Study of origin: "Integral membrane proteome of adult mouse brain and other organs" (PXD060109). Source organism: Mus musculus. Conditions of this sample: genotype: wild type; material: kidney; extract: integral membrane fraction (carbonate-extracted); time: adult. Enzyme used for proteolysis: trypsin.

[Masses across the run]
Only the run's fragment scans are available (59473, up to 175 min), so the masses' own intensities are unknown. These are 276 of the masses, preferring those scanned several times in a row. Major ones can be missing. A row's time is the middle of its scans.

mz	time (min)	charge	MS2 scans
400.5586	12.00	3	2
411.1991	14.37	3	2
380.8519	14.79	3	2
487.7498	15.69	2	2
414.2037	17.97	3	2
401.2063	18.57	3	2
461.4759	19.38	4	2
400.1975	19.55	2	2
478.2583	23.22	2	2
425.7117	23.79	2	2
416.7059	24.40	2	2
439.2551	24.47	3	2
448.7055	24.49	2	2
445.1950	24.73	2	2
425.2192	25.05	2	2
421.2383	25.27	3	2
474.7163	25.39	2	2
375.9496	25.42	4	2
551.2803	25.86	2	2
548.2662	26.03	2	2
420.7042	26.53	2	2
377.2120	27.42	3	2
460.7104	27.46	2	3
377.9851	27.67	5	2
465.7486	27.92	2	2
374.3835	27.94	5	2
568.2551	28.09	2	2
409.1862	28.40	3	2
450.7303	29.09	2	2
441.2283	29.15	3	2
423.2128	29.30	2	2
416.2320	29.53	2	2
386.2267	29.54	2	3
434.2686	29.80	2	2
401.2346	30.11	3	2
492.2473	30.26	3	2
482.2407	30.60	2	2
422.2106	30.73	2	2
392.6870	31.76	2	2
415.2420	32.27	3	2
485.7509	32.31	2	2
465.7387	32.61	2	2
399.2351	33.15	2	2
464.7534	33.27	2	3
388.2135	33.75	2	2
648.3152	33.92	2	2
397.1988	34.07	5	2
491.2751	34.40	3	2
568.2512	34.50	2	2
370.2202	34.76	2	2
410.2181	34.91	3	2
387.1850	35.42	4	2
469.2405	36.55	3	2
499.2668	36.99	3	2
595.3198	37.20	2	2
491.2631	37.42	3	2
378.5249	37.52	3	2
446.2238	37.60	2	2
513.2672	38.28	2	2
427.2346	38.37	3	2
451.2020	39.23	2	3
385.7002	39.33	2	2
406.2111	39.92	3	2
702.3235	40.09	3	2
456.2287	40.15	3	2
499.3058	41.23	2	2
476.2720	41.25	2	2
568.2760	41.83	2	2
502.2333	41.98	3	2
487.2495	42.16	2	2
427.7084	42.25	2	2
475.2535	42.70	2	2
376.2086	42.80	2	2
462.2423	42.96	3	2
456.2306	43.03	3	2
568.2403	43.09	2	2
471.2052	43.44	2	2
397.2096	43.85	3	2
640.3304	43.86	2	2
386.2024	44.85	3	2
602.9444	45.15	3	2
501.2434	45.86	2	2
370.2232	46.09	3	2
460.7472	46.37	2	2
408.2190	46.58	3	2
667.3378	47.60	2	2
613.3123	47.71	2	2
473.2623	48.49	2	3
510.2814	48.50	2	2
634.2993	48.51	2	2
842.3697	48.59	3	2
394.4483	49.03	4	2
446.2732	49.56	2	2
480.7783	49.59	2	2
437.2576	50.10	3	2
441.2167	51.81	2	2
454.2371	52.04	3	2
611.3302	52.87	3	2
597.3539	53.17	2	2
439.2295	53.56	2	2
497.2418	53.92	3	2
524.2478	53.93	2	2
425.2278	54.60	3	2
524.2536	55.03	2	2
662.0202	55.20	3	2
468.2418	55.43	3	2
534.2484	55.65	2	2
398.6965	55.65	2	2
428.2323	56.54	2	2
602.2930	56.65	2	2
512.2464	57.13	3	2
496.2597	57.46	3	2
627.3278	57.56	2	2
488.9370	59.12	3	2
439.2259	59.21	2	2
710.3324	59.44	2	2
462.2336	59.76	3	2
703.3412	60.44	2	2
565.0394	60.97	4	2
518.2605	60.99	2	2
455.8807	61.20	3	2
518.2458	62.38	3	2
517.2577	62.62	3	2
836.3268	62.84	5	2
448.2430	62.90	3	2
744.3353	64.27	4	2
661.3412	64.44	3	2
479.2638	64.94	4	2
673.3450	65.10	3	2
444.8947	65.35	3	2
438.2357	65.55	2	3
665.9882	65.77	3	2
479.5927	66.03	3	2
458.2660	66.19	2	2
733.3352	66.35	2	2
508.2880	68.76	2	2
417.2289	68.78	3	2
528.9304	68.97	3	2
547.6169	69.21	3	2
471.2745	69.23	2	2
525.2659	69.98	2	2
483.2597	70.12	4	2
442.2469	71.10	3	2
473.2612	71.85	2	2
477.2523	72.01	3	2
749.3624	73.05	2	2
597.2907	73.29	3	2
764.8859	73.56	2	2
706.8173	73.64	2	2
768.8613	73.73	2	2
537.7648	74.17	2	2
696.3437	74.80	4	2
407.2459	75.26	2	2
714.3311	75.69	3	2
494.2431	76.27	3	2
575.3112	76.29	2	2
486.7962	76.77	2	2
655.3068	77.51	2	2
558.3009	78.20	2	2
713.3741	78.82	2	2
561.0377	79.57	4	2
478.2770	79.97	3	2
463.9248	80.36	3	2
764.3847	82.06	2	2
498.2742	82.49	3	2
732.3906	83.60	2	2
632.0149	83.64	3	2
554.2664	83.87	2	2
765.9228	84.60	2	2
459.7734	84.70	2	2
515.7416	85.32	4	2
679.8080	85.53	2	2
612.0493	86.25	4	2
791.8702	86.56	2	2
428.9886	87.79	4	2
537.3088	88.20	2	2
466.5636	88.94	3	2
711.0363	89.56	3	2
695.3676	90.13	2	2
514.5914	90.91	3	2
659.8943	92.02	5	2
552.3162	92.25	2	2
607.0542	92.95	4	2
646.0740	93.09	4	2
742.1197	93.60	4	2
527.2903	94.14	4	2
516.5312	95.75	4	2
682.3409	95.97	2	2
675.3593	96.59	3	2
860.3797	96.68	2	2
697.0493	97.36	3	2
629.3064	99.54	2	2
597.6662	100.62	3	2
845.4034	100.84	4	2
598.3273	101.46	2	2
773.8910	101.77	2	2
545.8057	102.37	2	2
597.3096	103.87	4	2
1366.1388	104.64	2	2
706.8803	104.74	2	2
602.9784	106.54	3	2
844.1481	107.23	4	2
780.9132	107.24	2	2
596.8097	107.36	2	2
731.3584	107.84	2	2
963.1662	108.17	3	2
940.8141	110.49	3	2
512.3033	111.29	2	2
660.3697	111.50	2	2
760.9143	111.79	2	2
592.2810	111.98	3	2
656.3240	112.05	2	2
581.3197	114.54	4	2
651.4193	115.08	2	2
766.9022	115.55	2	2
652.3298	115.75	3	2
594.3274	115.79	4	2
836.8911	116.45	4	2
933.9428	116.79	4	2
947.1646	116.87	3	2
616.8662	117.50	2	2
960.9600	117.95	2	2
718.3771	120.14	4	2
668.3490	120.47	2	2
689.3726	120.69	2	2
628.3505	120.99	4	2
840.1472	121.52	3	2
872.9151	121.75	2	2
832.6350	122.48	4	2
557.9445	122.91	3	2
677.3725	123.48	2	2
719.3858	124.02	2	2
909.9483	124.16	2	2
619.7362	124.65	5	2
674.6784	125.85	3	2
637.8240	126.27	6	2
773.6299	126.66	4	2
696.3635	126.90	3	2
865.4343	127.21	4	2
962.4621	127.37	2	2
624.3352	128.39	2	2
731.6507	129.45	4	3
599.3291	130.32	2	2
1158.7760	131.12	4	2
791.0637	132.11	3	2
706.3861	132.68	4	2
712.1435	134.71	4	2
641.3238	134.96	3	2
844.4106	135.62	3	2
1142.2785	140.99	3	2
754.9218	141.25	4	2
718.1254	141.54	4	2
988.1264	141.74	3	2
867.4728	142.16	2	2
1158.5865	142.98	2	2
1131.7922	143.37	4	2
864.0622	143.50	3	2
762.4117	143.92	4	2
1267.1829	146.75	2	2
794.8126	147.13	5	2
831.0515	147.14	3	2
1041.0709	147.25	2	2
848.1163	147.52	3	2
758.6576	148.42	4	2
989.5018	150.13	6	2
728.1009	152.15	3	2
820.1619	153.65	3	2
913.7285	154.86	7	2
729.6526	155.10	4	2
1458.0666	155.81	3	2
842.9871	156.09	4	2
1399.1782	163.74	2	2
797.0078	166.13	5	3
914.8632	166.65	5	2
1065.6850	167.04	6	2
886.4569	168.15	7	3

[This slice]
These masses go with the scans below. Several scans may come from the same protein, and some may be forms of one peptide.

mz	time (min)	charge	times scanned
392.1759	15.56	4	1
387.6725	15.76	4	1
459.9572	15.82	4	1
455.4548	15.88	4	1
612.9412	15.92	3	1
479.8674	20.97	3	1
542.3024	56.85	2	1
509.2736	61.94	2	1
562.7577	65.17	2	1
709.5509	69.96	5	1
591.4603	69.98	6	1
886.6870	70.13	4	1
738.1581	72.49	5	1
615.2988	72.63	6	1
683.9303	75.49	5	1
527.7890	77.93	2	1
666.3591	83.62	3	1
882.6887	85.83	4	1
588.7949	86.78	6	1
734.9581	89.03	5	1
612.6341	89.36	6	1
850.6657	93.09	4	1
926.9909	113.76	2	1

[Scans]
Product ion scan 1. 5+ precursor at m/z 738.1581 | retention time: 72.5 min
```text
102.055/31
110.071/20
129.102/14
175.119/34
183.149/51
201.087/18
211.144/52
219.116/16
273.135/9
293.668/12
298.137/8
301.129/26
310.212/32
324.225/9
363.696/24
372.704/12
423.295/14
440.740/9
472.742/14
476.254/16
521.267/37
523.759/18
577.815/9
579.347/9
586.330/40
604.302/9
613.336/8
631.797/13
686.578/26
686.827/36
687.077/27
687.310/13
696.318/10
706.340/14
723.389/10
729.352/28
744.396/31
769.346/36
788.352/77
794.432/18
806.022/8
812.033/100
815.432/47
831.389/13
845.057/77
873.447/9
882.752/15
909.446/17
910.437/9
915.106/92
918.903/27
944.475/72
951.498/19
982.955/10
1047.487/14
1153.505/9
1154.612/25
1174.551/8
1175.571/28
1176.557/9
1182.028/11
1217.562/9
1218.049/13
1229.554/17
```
Proposed sequence: IPIVSSM[Oxidation]AEPLVAGPDEKGETSAESEHDAHPAKDR [very likely, 95%]
Source protein: Na(+)/H(+) exchange regulatory cofactor NHE-RF3 (Pdzk1, Q9JIL4)
Marked peaks: 102.055 Imm-E; 110.071 Imm-H; 175.119 y1; 183.149 a2; 201.087 int AE; 211.144 b2; 293.668 y5^2; 298.137 int AEP; 310.212 int PIV; 324.225 b3; 423.295 b4; 523.759 y9^2; 579.347 b6-18; 586.330 y5; 631.797 y11^2; 687.310 y12-18^2; 696.318 y12^2; 723.389 y6; 744.396 b7; 769.346 y21^3; 788.352 y22^3; 794.432 y7; 812.033 y23^3; 815.432 b8; 845.057 y24^3; 882.752 y25^3; 909.446 y8; 915.106 y26^3; 918.903 y17^2; 944.475 b9; 982.955 y18^2; 1154.612 b11; 1182.028 y22^2

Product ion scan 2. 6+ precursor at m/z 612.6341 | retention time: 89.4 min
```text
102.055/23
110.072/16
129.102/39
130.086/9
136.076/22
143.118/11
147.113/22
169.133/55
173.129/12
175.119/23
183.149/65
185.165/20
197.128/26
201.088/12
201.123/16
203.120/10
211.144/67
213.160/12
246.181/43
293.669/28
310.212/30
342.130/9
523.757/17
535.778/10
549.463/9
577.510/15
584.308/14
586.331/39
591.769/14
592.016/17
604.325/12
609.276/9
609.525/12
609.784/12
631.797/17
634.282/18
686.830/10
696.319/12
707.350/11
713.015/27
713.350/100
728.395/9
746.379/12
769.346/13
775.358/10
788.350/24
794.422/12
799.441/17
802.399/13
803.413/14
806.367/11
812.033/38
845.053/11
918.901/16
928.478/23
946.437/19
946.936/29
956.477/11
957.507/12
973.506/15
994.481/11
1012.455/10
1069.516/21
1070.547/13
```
Relative to scan 1, the neutral mass is about 15.99 Da lighter. The peaks in common include that scan's y9^2, y11^2, y12^2, y17^2, y21^3, y22^3, y23^3 and y24^3. Moved by the same mass: that scan's b7 to 728.395, b8 to 799.441, b9 to 928.478.
Proposed sequence: IPIVSSMAEPLVAGPDEKGETSAESEHDAHPAKDR [very likely, 90%]
Source protein: Na(+)/H(+) exchange regulatory cofactor NHE-RF3 (Pdzk1, Q9JIL4)
Marked peaks: 102.055 Imm-E; 110.072 Imm-H; 175.119 y1; 183.149 a2; 211.144 b2; 293.669 y5^2; 310.212 int PIV; 342.130 int PDE; 523.757 y9^2; 586.331 y5; 631.797 y11^2; 696.319 y12^2; 728.395 b7; 769.346 y21^3; 775.358 y14^2; 788.350 y22^3; 794.422 y7; 799.441 b8; 812.033 y23^3; 845.053 y24^3; 918.901 y17^2; 928.478 b9

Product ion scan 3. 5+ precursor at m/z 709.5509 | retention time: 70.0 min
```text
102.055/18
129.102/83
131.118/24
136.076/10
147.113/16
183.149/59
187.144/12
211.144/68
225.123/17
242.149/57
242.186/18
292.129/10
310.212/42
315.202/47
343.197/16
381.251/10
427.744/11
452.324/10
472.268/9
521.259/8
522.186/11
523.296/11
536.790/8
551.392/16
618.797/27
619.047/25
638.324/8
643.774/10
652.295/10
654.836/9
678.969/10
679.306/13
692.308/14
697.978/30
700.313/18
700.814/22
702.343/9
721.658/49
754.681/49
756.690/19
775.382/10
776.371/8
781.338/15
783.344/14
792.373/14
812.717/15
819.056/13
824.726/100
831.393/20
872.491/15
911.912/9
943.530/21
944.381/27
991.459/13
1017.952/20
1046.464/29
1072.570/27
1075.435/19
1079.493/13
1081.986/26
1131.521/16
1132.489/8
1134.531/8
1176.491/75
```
Proposed sequence: KIPIVSSM[Oxidation]AEPLVAGPDEKGETSAESEHDAHPAK [near certain, 99%]
Source protein: Na(+)/H(+) exchange regulatory cofactor NHE-RF3 (Pdzk1, Q9JIL4)
Marked peaks: 102.055 Imm-E; 129.102 y1-18; 147.113 y1; 183.149 int IP-28; 211.144 int IP; 242.186 b2; 310.212 int PIV; 315.202 y3; 381.251 int PLVA; 427.744 b8-18^2; 452.324 b4; 472.268 b9^2; 523.296 y5; 536.790 b10^2; 551.392 b5; 638.324 y6; 678.969 y19^3; 679.306 y19^3 isotope; 697.978 y20^3; 721.658 y21^3; 754.681 y22^3; 775.382 y7; 783.344 y15^2; 792.373 y23^3; 824.726 y24^3; 872.491 b8; 911.912 y17^2; 943.530 b9; 991.459 y9; 1017.952 y19^2; 1046.464 y20^2; 1072.570 b10; 1081.986 y21^2; 1131.521 y22^2
Probably mixed in: LQTMYEMETSGK, charge 2, m/z 709.32; its peaks: 242.149 b2; 343.197 b3; 521.259 y5; 652.295 y6; 781.338 y7; 1176.491 y10

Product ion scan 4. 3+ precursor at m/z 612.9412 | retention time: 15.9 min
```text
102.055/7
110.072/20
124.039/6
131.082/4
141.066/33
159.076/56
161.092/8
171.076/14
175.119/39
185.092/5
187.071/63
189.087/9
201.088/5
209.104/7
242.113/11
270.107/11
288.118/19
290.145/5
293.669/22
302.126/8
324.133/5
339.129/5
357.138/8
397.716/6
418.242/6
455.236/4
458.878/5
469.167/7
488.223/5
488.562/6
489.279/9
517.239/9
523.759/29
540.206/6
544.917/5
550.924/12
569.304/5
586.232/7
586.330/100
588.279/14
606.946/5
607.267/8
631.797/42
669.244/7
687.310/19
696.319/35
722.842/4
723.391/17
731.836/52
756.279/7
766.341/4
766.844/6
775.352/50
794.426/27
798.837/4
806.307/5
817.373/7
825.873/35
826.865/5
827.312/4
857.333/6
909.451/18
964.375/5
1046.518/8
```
Compared with scan 2, this peptide measures about 1833.96 Da lighter. The peaks in common include scan 2's y1, y5, y5^2, y7, y9^2, y11^2, y12^2 and y14^2.
Proposed sequence: GETSAESEHDAHPAKDR [near certain, 99%]
Source protein: Na(+)/H(+) exchange regulatory cofactor NHE-RF3 (Pdzk1, Q9JIL4)
Marked peaks: 102.055 Imm-E; 110.072 Imm-H; 159.076 a2; 161.092 int TS-28; 171.076 int TS-18; 175.119 y1; 187.071 b2; 189.087 int TS; 201.088 int AE; 209.104 int AH; 270.107 b3-18; 288.118 b3; 290.145 y2; 293.669 y5^2; 324.133 int HDA; 357.138 b4-18; 397.716 y7^2; 418.242 y3; 455.236 y8^2; 469.167 int SEHD; 489.279 y4; 517.239 y14^3; 523.759 y9^2; 569.304 y5-17; 586.330 y5; 588.279 y10^2; 606.946 prec-18^3; 607.267 prec-17^3; 631.797 y11^2; 687.310 y12-18^2; 696.319 y12^2; 722.842 y13-18^2; 723.391 y6; 731.836 y13^2; 766.341 y14-18^2; 766.844 y14-17^2; 775.352 y14^2; 794.426 y7; 817.373 y15-17^2; 825.873 y15^2; 909.451 y8; 1046.518 y9

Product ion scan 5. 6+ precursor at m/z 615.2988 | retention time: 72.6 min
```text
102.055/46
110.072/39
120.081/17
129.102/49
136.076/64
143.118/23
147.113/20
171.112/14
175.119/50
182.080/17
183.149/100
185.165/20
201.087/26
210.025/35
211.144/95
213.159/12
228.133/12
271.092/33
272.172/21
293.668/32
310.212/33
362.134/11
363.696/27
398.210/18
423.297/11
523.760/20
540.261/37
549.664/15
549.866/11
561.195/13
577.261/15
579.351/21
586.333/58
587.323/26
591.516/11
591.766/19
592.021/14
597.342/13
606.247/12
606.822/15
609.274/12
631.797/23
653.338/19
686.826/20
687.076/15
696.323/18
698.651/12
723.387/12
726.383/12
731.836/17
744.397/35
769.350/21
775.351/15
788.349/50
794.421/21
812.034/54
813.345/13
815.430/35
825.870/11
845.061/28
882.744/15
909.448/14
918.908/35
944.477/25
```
The same neutral mass as scan 1, at another charge and at about the same time. Recurring here: that scan's y11^2, y12^2, y17^2, y21^3, y22^3, y23^3, y24^3 and y25^3.
Proposed sequence: IPIVSSM[Oxidation]AEPLVAGPDEKGETSAESEHDAHPAKDR [near certain, 99%]
Source protein: Na(+)/H(+) exchange regulatory cofactor NHE-RF3 (Pdzk1, Q9JIL4)
Marked peaks: 102.055 Imm-E; 110.072 Imm-H; 143.118 int VA-28; 171.112 int VA; 175.119 y1; 183.149 a2; 185.165 int IV-28; 201.087 int AE; 211.144 b2; 213.159 int IV; 228.133 int VAG; 293.668 y5^2; 310.212 int PIV; 423.297 b4; 523.760 y9^2; 579.351 b6-18; 586.333 y5; 631.797 y11^2; 696.323 y12^2; 698.651 y19^3; 723.387 y6; 726.383 b7-18; 731.836 y13^2; 744.397 b7; 769.350 y21^3; 775.351 y14^2; 788.349 y22^3; 794.421 y7; 812.034 y23^3; 815.430 b8; 825.870 y15^2; 845.061 y24^3; 882.744 y25^3; 909.448 y8; 918.908 y17^2; 944.477 b9

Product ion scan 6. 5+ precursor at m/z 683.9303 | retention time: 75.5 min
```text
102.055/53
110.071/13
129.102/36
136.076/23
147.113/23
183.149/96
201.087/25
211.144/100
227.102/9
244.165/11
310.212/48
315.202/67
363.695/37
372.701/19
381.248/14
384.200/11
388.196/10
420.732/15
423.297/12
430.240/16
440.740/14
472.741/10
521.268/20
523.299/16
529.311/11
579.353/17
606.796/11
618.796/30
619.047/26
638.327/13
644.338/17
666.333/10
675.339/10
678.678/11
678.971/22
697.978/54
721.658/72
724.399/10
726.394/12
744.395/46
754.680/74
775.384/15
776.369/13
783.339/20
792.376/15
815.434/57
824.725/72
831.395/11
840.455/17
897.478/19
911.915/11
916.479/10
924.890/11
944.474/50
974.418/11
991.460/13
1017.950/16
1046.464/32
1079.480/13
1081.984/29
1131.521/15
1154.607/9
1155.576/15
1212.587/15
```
Compared with scan 3, this peptide measures about 128.10 Da lighter. Recurring here: that scan's y20^2, y20^3, y21^2, y21^3, y22^2, y22^3, y23^3 and y24^3. Moved by the same mass: scan 3's b5 to 423.297 (b4 here), b8 to 744.395 (b7 here), b9 to 815.434 (b8 here), b10 to 944.474 (b9 here).
Proposed sequence: IPIVSSM[Oxidation]AEPLVAGPDEKGETSAESEHDAHPAK [near certain, 98%]
Source protein: Na(+)/H(+) exchange regulatory cofactor NHE-RF3 (Pdzk1, Q9JIL4)
Marked peaks: 102.055 Imm-E; 110.071 Imm-H; 129.102 y1-18; 147.113 y1; 183.149 a2; 201.087 int AE; 211.144 b2; 227.102 int EP; 310.212 int PIV; 315.202 y3; 381.248 int PLVA; 388.196 y7^2; 423.297 b4; 523.299 y5; 579.353 b6-18; 638.327 y6; 678.971 y19^3; 697.978 y20^3; 721.658 y21^3; 744.395 b7; 754.680 y22^3; 775.384 y7; 783.339 y15^2; 792.376 y23^3; 815.434 b8; 824.725 y24^3; 911.915 y17^2; 916.479 a9; 944.474 b9; 991.460 y9; 1017.950 y19^2; 1046.464 y20^2; 1081.984 y21^2; 1131.521 y22^2; 1154.607 b11

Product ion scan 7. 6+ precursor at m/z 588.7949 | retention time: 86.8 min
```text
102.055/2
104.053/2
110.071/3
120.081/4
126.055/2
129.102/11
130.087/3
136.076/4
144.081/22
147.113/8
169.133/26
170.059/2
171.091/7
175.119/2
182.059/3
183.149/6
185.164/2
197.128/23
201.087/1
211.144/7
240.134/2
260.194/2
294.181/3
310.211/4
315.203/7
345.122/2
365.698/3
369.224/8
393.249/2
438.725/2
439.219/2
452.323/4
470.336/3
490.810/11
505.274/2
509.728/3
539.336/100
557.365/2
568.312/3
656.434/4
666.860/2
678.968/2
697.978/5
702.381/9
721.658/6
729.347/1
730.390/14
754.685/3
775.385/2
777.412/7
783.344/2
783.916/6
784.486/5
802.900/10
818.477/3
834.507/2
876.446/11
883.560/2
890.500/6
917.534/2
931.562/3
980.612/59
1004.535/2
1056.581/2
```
Compared with scan 3, the neutral mass is about 15.99 Da lighter. Recurring here: scan 3's y1, y3, y7, y15^2, y19^3, y20^3, y21^3 and y22^3. Shifted by that mass: that scan's b10 to 1056.581.
Proposed sequence: KIPIVSSMAEPLVAGPDEKGETSAESEHDAHPAK [very likely, 90%]
Source protein: Na(+)/H(+) exchange regulatory cofactor NHE-RF3 (Pdzk1, Q9JIL4)
Marked peaks: 102.055 Imm-E; 104.053 Imm-M; 110.071 Imm-H; 129.102 y1-18; 130.087 y1-17; 147.113 y1; 315.203 y3; 452.323 b4; 568.312 b11-18^2; 678.968 y19^3; 697.978 y20^3; 721.658 y21^3; 754.685 y22^3; 775.385 y7; 783.344 y15^2; 1056.581 b10
Probably mixed in: VPPVQVSPLIK, charge 2, m/z 588.87; its peaks: 197.128 b2; 260.194 y2; 294.181 b3; 393.249 b4; 470.336 y4; 557.365 y5; 656.434 y6; 883.560 y8; 980.612 y9

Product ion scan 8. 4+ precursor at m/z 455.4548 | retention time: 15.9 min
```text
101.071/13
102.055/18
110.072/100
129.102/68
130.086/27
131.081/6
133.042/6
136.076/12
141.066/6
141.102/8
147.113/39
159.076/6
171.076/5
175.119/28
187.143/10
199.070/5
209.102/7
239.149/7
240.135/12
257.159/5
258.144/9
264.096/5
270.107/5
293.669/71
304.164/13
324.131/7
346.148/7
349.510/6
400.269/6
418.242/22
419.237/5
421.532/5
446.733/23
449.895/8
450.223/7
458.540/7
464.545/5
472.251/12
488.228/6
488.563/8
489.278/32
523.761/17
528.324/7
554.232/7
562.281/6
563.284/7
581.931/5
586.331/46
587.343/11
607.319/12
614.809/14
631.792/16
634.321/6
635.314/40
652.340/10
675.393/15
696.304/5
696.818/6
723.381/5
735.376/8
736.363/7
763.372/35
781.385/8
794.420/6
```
Proposed sequence: GET[Dehydrated]SAESEHDAHPAKDR [long shot, 35%] or GETS[Dehydrated]AESEHDAHPAKDR [long shot, 20%] or GETSAE[Dehydrated]SEHDAHPAKDR [long shot, 15%] or GE[Dehydrated]TSAESEHDAHPAKDR [long shot, 15%]
These differ only in where the modification sits.
Source protein: Na(+)/H(+) exchange regulatory cofactor NHE-RF3 (Pdzk1, Q9JIL4)
Marked peaks (top candidate): 102.055 Imm-E; 110.072 Imm-H; 159.076 a2; 171.076 int T[Dehydrated]S; 175.119 y1; 209.102 int AH; 270.107 b3; 293.669 y5^2; 324.131 int HDA; 349.510 y9^3; 418.242 y3; 421.532 y11^3; 464.545 y12^3; 472.251 y4-17; 488.228 y13^3; 488.563 y13^3 isotope; 489.278 y4; 523.761 y9^2; 586.331 y5; 631.792 y11^2; 723.381 y6; 794.420 y7

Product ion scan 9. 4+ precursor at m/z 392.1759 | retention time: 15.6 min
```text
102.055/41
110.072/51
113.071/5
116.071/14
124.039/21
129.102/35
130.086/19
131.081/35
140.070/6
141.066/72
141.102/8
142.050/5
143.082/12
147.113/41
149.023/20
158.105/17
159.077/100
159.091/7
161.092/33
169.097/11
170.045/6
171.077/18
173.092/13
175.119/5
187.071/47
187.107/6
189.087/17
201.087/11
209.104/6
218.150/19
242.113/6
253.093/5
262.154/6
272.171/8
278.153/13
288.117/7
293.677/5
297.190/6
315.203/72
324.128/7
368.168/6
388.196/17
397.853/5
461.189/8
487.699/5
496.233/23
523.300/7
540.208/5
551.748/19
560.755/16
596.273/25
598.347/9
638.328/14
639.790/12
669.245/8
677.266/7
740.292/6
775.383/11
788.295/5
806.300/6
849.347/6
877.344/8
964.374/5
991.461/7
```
Against scan 4, this peptide measures about 271.13 Da lighter. The peaks in common include scan 4's b2 and b3. Shifted by that mass, divided by the ion's charge: that scan's y3 to 147.113 (y1 here), y4 to 218.150 (y2 here), y5 to 315.203 (y3 here), y5^2 to 158.105 (y3^2 here), y7 to 523.300 (y5 here).
Proposed sequence: GETSAESEHDAHPAK [near certain, 99%]
Source protein: Na(+)/H(+) exchange regulatory cofactor NHE-RF3 (Pdzk1, Q9JIL4)
Marked peaks: 102.055 Imm-E; 110.072 Imm-H; 129.102 y1-18; 130.086 y1-17; 141.102 int PA-28; 147.113 y1; 158.105 y3^2; 159.077 a2; 161.092 int TS-28; 169.097 int PA; 171.077 int TS-18; 173.092 int AE-28; 187.071 b2; 189.087 int TS; 201.087 int AE; 209.104 int AH; 218.150 y2; 253.093 int HD; 262.154 y5^2; 288.117 b3; 297.190 y3-18; 315.203 y3; 324.128 int HDA; 388.196 y7^2; 397.853 y11^3; 461.189 int HDAH; 496.233 y9^2; 523.300 y5; 551.748 y10-18^2; 560.755 y10^2; 596.273 y11^2; 638.328 y6; 639.790 y12^2; 775.383 y7; 991.461 y9

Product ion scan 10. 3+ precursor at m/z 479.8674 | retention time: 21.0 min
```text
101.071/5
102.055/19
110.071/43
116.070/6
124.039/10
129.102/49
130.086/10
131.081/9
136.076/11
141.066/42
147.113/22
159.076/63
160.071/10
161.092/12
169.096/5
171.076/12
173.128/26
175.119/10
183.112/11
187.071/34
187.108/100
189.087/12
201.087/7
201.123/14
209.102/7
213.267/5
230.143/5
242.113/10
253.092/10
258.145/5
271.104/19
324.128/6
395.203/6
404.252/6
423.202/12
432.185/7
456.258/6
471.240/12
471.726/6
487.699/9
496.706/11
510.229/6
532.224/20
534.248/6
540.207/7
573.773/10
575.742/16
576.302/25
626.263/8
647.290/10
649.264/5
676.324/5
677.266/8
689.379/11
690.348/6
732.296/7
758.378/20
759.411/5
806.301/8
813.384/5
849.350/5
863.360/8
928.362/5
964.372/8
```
Against scan 9, this peptide measures about 128.09 Da lighter. The peaks in common include scan 9's b2. Shifted by that mass: scan 9's y3 to 187.108 (y2 here), y5 to 395.203 (y4 here), y6 to 510.229 (y5 here), y7 to 647.290 (y6 here), y9 to 863.360 (y8 here).
Proposed sequence: GETSAESEHDAHPA [near certain, 99%]
Source protein: Na(+)/H(+) exchange regulatory cofactor NHE-RF3 (Pdzk1, Q9JIL4)
Marked peaks: 102.055 Imm-E; 110.071 Imm-H; 159.076 a2; 169.096 y2-18; 187.071 b2; 187.108 y2; 324.128 int HDA; 395.203 y4; 432.185 y8^2; 487.699 y9-18^2; 496.706 y9^2; 510.229 y5; 532.224 y10^2; 575.742 y11^2; 626.263 y12^2; 647.290 y6; 863.360 y8; 928.362 b9

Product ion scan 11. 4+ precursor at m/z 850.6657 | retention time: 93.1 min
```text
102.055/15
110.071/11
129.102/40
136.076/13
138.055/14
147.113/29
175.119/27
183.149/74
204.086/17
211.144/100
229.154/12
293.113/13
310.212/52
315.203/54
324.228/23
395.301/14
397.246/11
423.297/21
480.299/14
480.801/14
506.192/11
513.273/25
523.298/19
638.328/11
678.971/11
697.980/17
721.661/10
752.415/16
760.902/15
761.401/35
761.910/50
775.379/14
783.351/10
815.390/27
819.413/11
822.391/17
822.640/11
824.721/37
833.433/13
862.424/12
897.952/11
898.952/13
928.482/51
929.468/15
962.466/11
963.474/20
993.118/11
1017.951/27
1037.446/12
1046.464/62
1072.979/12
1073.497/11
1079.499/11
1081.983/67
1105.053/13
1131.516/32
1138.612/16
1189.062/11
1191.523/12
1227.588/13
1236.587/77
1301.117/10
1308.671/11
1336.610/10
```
Compared with scan 6, this peptide measures about 15.98 Da lighter. Recurring here: that scan's y19^2, y19^3, y20^2, y20^3, y21^2, y21^3, y22^2 and y24^3. Moved by the same mass: scan 6's b9 to 928.482, b11 to 1138.612.
Proposed sequence: IPIVSSMAEPLVAGPDEKGETSAESEHDAHPAK [near certain, 99%]
Source protein: Na(+)/H(+) exchange regulatory cofactor NHE-RF3 (Pdzk1, Q9JIL4)
Marked peaks: 102.055 Imm-E; 110.071 Imm-H; 129.102 y1-18; 147.113 y1; 183.149 a2; 211.144 b2; 310.212 int PIV; 315.203 y3; 324.228 b3; 395.301 a4; 397.246 int PIVS; 423.297 b4; 523.298 y5; 638.328 y6; 678.971 y19^3; 697.980 y20^3; 721.661 y21^3; 775.379 y7; 783.351 y15^2; 822.391 y32^4; 822.640 y32^4 isotope; 824.721 y24^3; 928.482 b9; 993.118 y29^3; 1017.951 y19^2; 1037.446 y20-18^2; 1046.464 y20^2; 1072.979 y21-18^2; 1081.983 y21^2; 1105.053 b22^2; 1131.516 y22^2; 1138.612 b11; 1191.523 y11; 1227.588 y24-18^2; 1236.587 y24^2; 1301.117 y25^2; 1336.610 y26^2

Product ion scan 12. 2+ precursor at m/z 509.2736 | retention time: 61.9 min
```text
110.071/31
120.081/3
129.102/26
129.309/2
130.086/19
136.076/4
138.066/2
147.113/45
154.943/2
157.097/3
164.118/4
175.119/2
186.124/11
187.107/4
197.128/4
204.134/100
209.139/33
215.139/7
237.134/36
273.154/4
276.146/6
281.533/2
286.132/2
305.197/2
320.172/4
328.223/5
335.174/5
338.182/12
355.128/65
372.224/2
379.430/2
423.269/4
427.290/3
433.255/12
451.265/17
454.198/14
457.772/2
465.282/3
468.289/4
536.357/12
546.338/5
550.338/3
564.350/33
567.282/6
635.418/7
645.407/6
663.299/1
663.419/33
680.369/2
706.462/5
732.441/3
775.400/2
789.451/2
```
Proposed sequence: HVTLLVC[Trioxidation]GK [very likely, 90%]
Source protein: Na(+)/H(+) exchange regulatory cofactor NHE-RF3 (Pdzk1, Q9JIL4)
Marked peaks: 110.071 Imm-H; 129.102 y1-18; 130.086 y1-17; 147.113 y1; 186.124 y2-18; 187.107 y2-17; 197.128 int TL-18; 204.134 y2; 209.139 a2; 215.139 int TL; 237.134 b2; 320.172 b3-18; 328.223 int TLL; 338.182 b3; 355.128 y3; 423.269 a4; 427.290 int VTLL; 433.255 b4-18; 451.265 b4; 454.198 y4; 536.357 a5; 546.338 b5-18; 564.350 b5; 567.282 y5; 645.407 b6-18; 663.419 b6; 680.369 y6

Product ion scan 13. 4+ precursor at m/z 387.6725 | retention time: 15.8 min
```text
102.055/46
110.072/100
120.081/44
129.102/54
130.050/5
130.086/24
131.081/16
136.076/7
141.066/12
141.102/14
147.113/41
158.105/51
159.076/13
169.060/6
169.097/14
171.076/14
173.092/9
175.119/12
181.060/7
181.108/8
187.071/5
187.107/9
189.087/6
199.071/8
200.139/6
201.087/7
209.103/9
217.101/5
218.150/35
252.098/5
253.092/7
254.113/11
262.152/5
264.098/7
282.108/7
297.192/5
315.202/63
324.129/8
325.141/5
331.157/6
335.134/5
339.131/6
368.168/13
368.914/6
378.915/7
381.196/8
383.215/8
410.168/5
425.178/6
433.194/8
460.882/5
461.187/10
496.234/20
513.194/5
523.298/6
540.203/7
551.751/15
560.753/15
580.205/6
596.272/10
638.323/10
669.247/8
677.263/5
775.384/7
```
Relative to scan 9, this peptide measures about 18.01 Da lighter. Shared peaks include scan 9's y3^2, y5, y5^2, y6, y7, y9^2, y10^2 and y11^2.
Proposed sequence: GET[Dehydrated]SAESEHDAHPAK [likely, 65%] or GE[Dehydrated]TSAESEHDAHPAK [long shot, 15%] or GETS[Dehydrated]AESEHDAHPAK [long shot, 5%]
These differ only in where the modification sits.
Source protein: Na(+)/H(+) exchange regulatory cofactor NHE-RF3 (Pdzk1, Q9JIL4)
Marked peaks (top candidate): 102.055 Imm-E; 110.072 Imm-H; 129.102 y1-18; 130.086 y1-17; 141.102 int PA-28; 147.113 y1; 158.105 y3^2; 159.076 a2; 169.060 b2-18; 169.097 int PA; 171.076 int T[Dehydrated]S; 173.092 int AE-28; 181.108 int AH-28; 187.071 b2; 200.139 y2-18; 201.087 int AE; 209.103 int AH; 218.150 y2; 252.098 b3-18; 253.092 int HD; 262.152 y5^2; 297.192 y3-18; 315.202 y3; 324.129 int HDA; 331.157 y9^3; 339.131 b4-18; 410.168 b5-18; 461.187 int HDAH; 496.234 y9^2; 513.194 b10^2; 523.298 y5; 551.751 y10-18^2; 560.753 y10^2; 596.272 y11^2; 638.323 y6; 775.384 y7

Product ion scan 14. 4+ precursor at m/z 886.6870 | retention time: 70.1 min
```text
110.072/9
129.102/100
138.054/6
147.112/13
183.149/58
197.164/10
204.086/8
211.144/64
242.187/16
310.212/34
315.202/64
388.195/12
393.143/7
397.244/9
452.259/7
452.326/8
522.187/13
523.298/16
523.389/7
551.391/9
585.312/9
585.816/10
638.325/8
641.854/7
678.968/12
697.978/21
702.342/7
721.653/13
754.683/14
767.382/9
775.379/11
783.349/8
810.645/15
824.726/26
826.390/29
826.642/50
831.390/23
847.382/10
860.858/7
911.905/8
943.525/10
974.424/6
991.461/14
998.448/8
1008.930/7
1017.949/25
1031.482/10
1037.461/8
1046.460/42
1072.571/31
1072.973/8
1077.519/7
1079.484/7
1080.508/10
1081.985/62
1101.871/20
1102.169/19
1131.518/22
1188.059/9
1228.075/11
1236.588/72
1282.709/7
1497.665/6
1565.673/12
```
Same neutral mass as scan 3, at another charge and at about the same time. Shared peaks include that scan's y19^3, y20^2, y20^3, y21^2, y21^3, y22^2, y22^3 and y24^3.
Proposed sequence: KIPIVSSM[Oxidation]AEPLVAGPDEKGETSAESEHDAHPAK [near certain, 99%]
Source protein: Na(+)/H(+) exchange regulatory cofactor NHE-RF3 (Pdzk1, Q9JIL4)
Marked peaks: 110.072 Imm-H; 129.102 y1-18; 147.112 y1; 183.149 int IP-28; 211.144 int IP; 242.187 b2; 310.212 int PIV; 315.202 y3; 388.195 y7^2; 393.143 int SSM[Oxidation]A; 397.244 int PIVS; 452.259 y4; 452.326 b4; 523.298 y5; 551.391 b5; 585.312 b11^2; 585.816 b11^2 isotope; 638.325 y6; 641.854 b12^2; 678.968 y19^3; 697.978 y20^3; 721.653 y21^3; 754.683 y22^3; 775.379 y7; 783.349 y15^2; 824.726 y24^3; 826.390 y32^4; 826.642 y32^4 isotope; 847.382 y16^2; 911.905 y17^2; 943.525 b9; 974.424 y9-17; 991.461 y9; 998.448 y29^3; 1008.930 y19-18^2; 1017.949 y19^2; 1031.482 b30^3; 1037.461 y20-18^2; 1046.460 y20^2; 1072.571 b10; 1072.973 y21-18^2; 1081.985 y21^2; 1131.518 y22^2; 1188.059 y23^2; 1228.075 y24-17^2; 1236.588 y24^2; 1282.709 b12; 1565.673 y15

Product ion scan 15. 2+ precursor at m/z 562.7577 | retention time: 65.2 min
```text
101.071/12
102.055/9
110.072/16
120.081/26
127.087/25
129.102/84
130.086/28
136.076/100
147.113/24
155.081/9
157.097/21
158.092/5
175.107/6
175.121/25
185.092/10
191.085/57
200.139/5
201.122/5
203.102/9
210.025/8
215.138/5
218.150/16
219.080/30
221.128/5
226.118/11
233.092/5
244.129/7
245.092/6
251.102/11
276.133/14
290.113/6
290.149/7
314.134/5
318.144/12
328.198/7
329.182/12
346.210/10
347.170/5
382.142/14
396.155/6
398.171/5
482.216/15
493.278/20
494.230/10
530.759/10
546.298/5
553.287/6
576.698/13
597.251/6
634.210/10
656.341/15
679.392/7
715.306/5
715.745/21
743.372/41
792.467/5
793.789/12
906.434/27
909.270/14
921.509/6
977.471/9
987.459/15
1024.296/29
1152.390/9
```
Proposed sequence: M[Oxidation]AYSYFQAK [near certain, 99%]
Source protein: Na(+)/H(+) exchange regulatory cofactor NHE-RF3 (Pdzk1, Q9JIL4)
Marked peaks: 101.071 Imm-Q; 120.081 Imm-F; 129.102 y1-18; 130.086 y1-17; 136.076 Imm-Y; 147.113 y1; 155.081 b2-64; 191.085 a2; 200.139 y2-18; 201.122 y2-17; 218.150 y2; 219.080 b2; 233.092 int YS-18; 251.102 int YS; 276.133 int FQ; 318.144 b3-64; 328.198 y3-18; 329.182 y3-17; 346.210 y3; 347.170 int FQA; 382.142 b3; 398.171 int SYF; 493.278 y4; 530.759 prec-64^2; 656.341 y5; 715.306 b6-64; 743.372 y6; 906.434 y7; 977.471 y8

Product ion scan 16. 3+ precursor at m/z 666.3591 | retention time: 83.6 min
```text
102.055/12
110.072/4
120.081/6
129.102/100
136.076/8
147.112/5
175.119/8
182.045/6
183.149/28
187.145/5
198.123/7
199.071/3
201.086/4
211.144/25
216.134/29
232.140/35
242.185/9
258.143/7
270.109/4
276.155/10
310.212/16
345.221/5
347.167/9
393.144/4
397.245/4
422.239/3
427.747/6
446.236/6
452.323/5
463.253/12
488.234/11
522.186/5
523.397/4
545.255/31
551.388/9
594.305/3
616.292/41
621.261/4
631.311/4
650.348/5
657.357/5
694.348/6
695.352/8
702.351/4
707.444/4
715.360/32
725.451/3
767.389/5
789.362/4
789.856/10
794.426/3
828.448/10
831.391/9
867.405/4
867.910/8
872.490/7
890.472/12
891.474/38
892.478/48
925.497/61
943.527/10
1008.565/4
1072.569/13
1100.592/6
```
Against scan 3, the neutral mass is about 1546.66 Da lighter. Recurring here: scan 3's b2, b4, b5, b8, b9, b10 and y1.
Proposed sequence: KIPIVSSM[Oxidation]AEPLVAGPDEK [near certain, 99%]
Source protein: Na(+)/H(+) exchange regulatory cofactor NHE-RF3 (Pdzk1, Q9JIL4)
Marked peaks: 102.055 Imm-E; 129.102 y1-18; 147.112 y1; 242.185 b2; 258.143 y2-18; 270.109 int GPD; 276.155 y2; 310.212 int PIV; 393.144 int SSM[Oxidation]A; 397.245 int PIVS; 427.747 b8-18^2; 452.323 b4; 463.253 y9^2; 488.234 y4; 523.397 a5; 545.255 y5; 551.388 b5; 616.292 y6; 631.311 int PIVSSM[Oxidation]; 707.444 b7-18; 715.360 y7; 725.451 b7; 828.448 y8; 872.490 b8; 925.497 y9; 943.527 b9; 1008.565 b10-64; 1072.569 b10

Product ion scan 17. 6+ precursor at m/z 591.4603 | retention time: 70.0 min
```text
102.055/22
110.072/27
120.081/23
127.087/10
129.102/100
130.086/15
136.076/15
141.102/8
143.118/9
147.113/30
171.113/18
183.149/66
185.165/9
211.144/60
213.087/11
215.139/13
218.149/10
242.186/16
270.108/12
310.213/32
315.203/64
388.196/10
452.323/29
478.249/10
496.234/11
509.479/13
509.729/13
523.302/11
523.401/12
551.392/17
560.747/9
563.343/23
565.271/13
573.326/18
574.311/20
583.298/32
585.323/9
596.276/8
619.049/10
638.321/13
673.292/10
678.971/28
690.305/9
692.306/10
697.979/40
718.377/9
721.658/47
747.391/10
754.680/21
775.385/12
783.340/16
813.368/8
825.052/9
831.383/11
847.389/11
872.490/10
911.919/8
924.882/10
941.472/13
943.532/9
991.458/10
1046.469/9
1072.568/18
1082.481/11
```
The same neutral mass as scan 3, in a different charge state and at about the same time. The peaks in common include that scan's y9, y15^2, y17^2, y19^3, y20^2, y20^3, y21^3 and y22^3.
Proposed sequence: KIPIVSSM[Oxidation]AEPLVAGPDEKGETSAESEHDAHPAK [near certain, 99%]
Source protein: Na(+)/H(+) exchange regulatory cofactor NHE-RF3 (Pdzk1, Q9JIL4)
Marked peaks: 102.055 Imm-E; 110.072 Imm-H; 129.102 y1-18; 130.086 y1-17; 143.118 int VA-28; 147.113 y1; 171.113 int VA; 183.149 int IP-28; 211.144 int IP; 213.087 int PD; 218.149 y2; 242.186 b2; 270.108 int GPD; 310.213 int PIV; 315.203 y3; 388.196 y7^2; 452.323 b4; 496.234 y9^2; 523.302 y5; 551.392 b5; 565.271 y16^3; 596.276 y11^2; 638.321 y6; 678.971 y19^3; 690.305 y13^2; 697.979 y20^3; 721.658 y21^3; 754.680 y22^3; 775.385 y7; 783.340 y15^2; 847.389 y16^2; 872.490 b8; 911.919 y17^2; 943.532 b9; 991.458 y9; 1046.469 y20^2; 1072.568 b10

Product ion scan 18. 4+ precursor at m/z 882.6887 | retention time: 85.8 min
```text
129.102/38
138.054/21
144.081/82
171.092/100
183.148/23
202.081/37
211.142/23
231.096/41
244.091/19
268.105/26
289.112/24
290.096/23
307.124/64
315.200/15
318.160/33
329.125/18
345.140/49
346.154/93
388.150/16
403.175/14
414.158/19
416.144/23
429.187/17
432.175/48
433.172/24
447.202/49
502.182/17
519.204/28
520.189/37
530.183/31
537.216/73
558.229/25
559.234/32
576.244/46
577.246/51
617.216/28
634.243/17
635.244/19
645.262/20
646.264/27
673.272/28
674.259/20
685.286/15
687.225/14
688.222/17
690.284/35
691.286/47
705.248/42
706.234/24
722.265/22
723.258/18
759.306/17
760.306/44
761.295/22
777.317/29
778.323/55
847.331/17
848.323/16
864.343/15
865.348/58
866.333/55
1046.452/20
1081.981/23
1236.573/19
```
Relative to scan 3, this peptide measures about 15.99 Da lighter. Shared peaks include that scan's y3, y20^2 and y21^2.
Proposed sequence: KIPIVSSMAEPLVAGPDEKGETSAESEHDAHPAK [toss-up, 60%]
Source protein: Na(+)/H(+) exchange regulatory cofactor NHE-RF3 (Pdzk1, Q9JIL4), if the peptide is right
Marked peaks: 129.102 y1-18; 315.200 y3; 1046.452 y20^2; 1081.981 y21^2; 1236.573 y24^2

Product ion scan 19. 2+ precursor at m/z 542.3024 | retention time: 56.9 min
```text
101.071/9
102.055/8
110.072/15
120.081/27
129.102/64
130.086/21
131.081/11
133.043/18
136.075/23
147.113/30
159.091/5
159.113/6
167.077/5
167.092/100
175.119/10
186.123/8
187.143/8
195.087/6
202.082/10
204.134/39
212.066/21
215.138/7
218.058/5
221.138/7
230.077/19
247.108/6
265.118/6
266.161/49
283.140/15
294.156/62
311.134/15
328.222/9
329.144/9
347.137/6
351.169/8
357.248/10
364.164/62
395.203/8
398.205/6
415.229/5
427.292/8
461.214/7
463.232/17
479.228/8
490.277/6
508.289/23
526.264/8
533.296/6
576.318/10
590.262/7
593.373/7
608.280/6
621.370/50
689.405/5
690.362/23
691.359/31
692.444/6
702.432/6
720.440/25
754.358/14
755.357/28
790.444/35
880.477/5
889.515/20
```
Proposed sequence: H[Carbamidomethyl]VTLLVC[Carbamidomethyl]GK [likely, 75%] or [Carbamidomethyl]-HVTLLVC[Carbamidomethyl]GK [long shot, 15%]
These differ only in where the modification sits.
Source protein: Na(+)/H(+) exchange regulatory cofactor NHE-RF3 (Pdzk1, Q9JIL4)
Marked peaks (top candidate): 110.072 Imm-H; 129.102 y1-18; 130.086 y1-17; 133.043 Imm-C(cam); 147.113 y1; 167.092 a1; 186.123 y2-18; 187.143 int TL-28; 204.134 y2; 215.138 int TL; 218.058 int C[Carbamidomethyl]G; 266.161 a2; 294.156 b2; 328.222 int TLL; 347.137 y3-17; 364.164 y3; 395.203 b3; 427.292 int VTLL; 463.232 y4; 490.277 b4-18; 508.289 b4; 533.296 prec-18^2; 576.318 y5; 593.373 a5; 621.370 b5; 689.405 y6; 692.444 a6; 702.432 b6-18; 720.440 b6; 790.444 y7; 880.477 b7; 889.515 y8

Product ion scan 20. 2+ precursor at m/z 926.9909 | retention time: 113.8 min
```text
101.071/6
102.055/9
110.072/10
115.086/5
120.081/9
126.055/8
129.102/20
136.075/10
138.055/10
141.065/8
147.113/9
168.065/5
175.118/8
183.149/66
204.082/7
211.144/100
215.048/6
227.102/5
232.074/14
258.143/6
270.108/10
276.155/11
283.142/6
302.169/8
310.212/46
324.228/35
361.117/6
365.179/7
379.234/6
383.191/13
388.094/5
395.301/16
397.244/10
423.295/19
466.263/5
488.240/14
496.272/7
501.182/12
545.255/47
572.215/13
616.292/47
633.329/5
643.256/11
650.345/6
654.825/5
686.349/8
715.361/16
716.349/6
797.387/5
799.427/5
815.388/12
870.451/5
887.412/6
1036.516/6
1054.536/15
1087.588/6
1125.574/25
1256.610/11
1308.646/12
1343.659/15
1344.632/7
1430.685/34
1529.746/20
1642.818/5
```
Compared with scan 11, this peptide measures about 1546.67 Da lighter. Recurring here: scan 11's b2, b3, b4 and y1.
Proposed sequence: IPIVSSMAEPLVAGPDEK [near certain, 99%]
Source protein: Na(+)/H(+) exchange regulatory cofactor NHE-RF3 (Pdzk1, Q9JIL4)
Marked peaks: 102.055 Imm-E; 129.102 y1-18; 147.113 y1; 183.149 a2; 211.144 b2; 227.102 int EP; 258.143 y2-18; 270.108 int GPD; 276.155 y2; 310.212 int PIV; 324.228 b3; 395.301 a4; 397.244 int PIVS; 423.295 b4; 488.240 y4; 545.255 y5; 616.292 y6; 715.361 y7; 799.427 b8; 870.451 y17^2; 1036.516 y10-18; 1054.536 y10; 1125.574 y11; 1256.610 y12; 1343.659 y13; 1430.685 y14; 1529.746 y15; 1642.818 y16

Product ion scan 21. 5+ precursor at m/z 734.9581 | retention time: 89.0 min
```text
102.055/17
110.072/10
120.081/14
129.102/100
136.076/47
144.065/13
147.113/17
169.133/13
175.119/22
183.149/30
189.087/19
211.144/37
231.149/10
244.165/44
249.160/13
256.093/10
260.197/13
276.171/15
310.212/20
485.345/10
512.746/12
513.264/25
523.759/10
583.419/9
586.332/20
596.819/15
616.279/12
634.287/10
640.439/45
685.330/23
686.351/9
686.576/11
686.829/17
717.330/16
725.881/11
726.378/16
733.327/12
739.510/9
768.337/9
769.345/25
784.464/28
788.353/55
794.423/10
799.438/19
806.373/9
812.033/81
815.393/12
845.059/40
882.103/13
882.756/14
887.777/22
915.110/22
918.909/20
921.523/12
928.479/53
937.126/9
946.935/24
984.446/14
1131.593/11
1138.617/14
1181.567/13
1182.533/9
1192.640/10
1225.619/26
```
Same neutral mass as scan 2, in a different charge state and at about the same time. Shared peaks include that scan's y5, y7, y9^2, y17^2, y21^3, y22^3, y23^3 and y24^3.
Proposed sequence: IPIVSSMAEPLVAGPDEKGETSAESEHDAHPAKDR [very likely, 90%]
Source protein: Na(+)/H(+) exchange regulatory cofactor NHE-RF3 (Pdzk1, Q9JIL4)
Marked peaks: 102.055 Imm-E; 110.072 Imm-H; 175.119 y1; 183.149 a2; 211.144 b2; 310.212 int PIV; 523.759 y9^2; 586.332 y5; 769.345 y21^3; 788.353 y22^3; 794.423 y7; 799.438 b8; 812.033 y23^3; 845.059 y24^3; 882.756 y25^3; 915.110 y26^3; 918.909 y17^2; 928.479 b9; 1138.617 b11

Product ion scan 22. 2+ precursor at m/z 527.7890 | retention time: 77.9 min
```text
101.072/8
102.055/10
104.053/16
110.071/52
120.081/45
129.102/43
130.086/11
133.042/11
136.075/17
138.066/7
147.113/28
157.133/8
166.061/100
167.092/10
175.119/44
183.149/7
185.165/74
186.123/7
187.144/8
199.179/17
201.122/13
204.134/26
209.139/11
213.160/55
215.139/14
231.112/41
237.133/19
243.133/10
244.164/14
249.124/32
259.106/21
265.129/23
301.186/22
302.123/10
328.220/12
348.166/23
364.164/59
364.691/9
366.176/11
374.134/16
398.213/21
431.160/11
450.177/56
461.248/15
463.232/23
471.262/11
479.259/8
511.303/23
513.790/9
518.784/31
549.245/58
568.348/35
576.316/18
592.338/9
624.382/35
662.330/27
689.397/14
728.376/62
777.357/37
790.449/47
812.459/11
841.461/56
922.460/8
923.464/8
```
Proposed sequence: [Formyl]-HVTLLVC[Carbamidomethyl]GK [very likely, 90%]
Source protein: Na(+)/H(+) exchange regulatory cofactor NHE-RF3 (Pdzk1, Q9JIL4)
Marked peaks: 110.071 Imm-H; 129.102 y1-18; 130.086 y1-17; 133.042 Imm-C(cam); 138.066 a1; 147.113 y1; 166.061 b1; 186.123 y2-18; 204.134 y2; 237.133 a2; 265.129 b2; 328.220 int TLL; 348.166 b3-18; 364.164 y3; 366.176 b3; 461.248 b4-18; 463.232 y4; 479.259 b4; 518.784 prec-18^2; 576.316 y5; 592.338 b5; 689.397 y6; 790.449 y7

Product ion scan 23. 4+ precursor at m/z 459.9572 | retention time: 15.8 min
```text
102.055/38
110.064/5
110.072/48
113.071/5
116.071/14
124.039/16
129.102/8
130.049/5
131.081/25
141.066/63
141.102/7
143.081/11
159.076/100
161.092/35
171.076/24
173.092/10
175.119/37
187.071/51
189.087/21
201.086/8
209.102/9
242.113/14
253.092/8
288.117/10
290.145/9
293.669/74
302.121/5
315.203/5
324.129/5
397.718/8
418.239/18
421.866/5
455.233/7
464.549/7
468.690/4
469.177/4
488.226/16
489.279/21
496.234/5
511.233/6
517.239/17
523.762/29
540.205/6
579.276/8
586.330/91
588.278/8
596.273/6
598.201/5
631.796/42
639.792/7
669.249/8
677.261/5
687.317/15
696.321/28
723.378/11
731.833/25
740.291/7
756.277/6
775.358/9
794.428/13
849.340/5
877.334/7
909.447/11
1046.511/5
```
Same neutral mass as scan 4, in a different charge state and at about the same time. Recurring here: that scan's y9, y9^2, y10^2, y11^2, y12^2, y13^2, y14^2 and y14^3.
Proposed sequence: GETSAESEHDAHPAKDR [near certain, 99%]
Source protein: Na(+)/H(+) exchange regulatory cofactor NHE-RF3 (Pdzk1, Q9JIL4)
Marked peaks: 102.055 Imm-E; 110.072 Imm-H; 159.076 a2; 161.092 int TS-28; 171.076 int TS-18; 173.092 int AE-28; 175.119 y1; 187.071 b2; 189.087 int TS; 201.086 int AE; 209.102 int AH; 253.092 int HD; 288.117 b3; 290.145 y2; 293.669 y5^2; 324.129 int HDA; 397.718 y7^2; 418.239 y3; 455.233 y8^2; 464.549 y12^3; 488.226 y13^3; 489.279 y4; 517.239 y14^3; 523.762 y9^2; 579.276 y10-18^2; 586.330 y5; 588.278 y10^2; 631.796 y11^2; 687.317 y12-18^2; 696.321 y12^2; 723.378 y6; 731.833 y13^2; 775.358 y14^2; 794.428 y7; 909.447 y8; 1046.511 y9

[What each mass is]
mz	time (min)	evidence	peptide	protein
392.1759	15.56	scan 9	GETSAESEHDAHPAK	Pdzk1
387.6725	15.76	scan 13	GET[Dehydrated]SAESEHDAHPAK (site uncertain)	Pdzk1
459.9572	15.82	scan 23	GETSAESEHDAHPAKDR	Pdzk1
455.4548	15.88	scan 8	GET[Dehydrated]SAESEHDAHPAKDR (site uncertain)	Pdzk1
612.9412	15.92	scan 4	GETSAESEHDAHPAKDR	Pdzk1
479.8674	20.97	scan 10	GETSAESEHDAHPA	Pdzk1
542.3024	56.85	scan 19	H[Carbamidomethyl]VTLLVC[Carbamidomethyl]GK (site uncertain)	Pdzk1
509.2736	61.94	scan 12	HVTLLVC[Trioxidation]GK	Pdzk1
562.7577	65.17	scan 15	M[Oxidation]AYSYFQAK	Pdzk1
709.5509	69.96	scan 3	KIPIVSSM[Oxidation]AEPLVAGPDEKGETSAESEHDAHPAK	Pdzk1
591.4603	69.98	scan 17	KIPIVSSM[Oxidation]AEPLVAGPDEKGETSAESEHDAHPAK	Pdzk1
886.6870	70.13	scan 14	KIPIVSSM[Oxidation]AEPLVAGPDEKGETSAESEHDAHPAK	Pdzk1
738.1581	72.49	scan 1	IPIVSSM[Oxidation]AEPLVAGPDEKGETSAESEHDAHPAKDR	Pdzk1
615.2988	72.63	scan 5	IPIVSSM[Oxidation]AEPLVAGPDEKGETSAESEHDAHPAKDR	Pdzk1
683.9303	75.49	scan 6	IPIVSSM[Oxidation]AEPLVAGPDEKGETSAESEHDAHPAK	Pdzk1
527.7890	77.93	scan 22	[Formyl]-HVTLLVC[Carbamidomethyl]GK	Pdzk1
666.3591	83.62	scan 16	KIPIVSSM[Oxidation]AEPLVAGPDEK	Pdzk1
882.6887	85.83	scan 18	KIPIVSSMAEPLVAGPDEKGETSAESEHDAHPAK (uncertain)	Pdzk1, if the peptide is right
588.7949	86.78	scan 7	KIPIVSSMAEPLVAGPDEKGETSAESEHDAHPAK	Pdzk1
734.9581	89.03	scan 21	IPIVSSMAEPLVAGPDEKGETSAESEHDAHPAKDR	Pdzk1
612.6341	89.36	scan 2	IPIVSSMAEPLVAGPDEKGETSAESEHDAHPAKDR	Pdzk1
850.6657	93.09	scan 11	IPIVSSMAEPLVAGPDEKGETSAESEHDAHPAK	Pdzk1
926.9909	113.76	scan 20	IPIVSSMAEPLVAGPDEK	Pdzk1

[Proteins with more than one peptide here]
- Scans 1, 2, 3, 4, 5, 6, 7, 8, 9, 10, 11, 12, 13, 14, 15, 16, 17, 19, 20, 21, 22 and 23: 10 peptides of Na(+)/H(+) exchange regulatory cofactor NHE-RF3 (Pdzk1, Q9JIL4). These scans cover residues 449-502 of its 519 residues. Scan 18 may belong here too.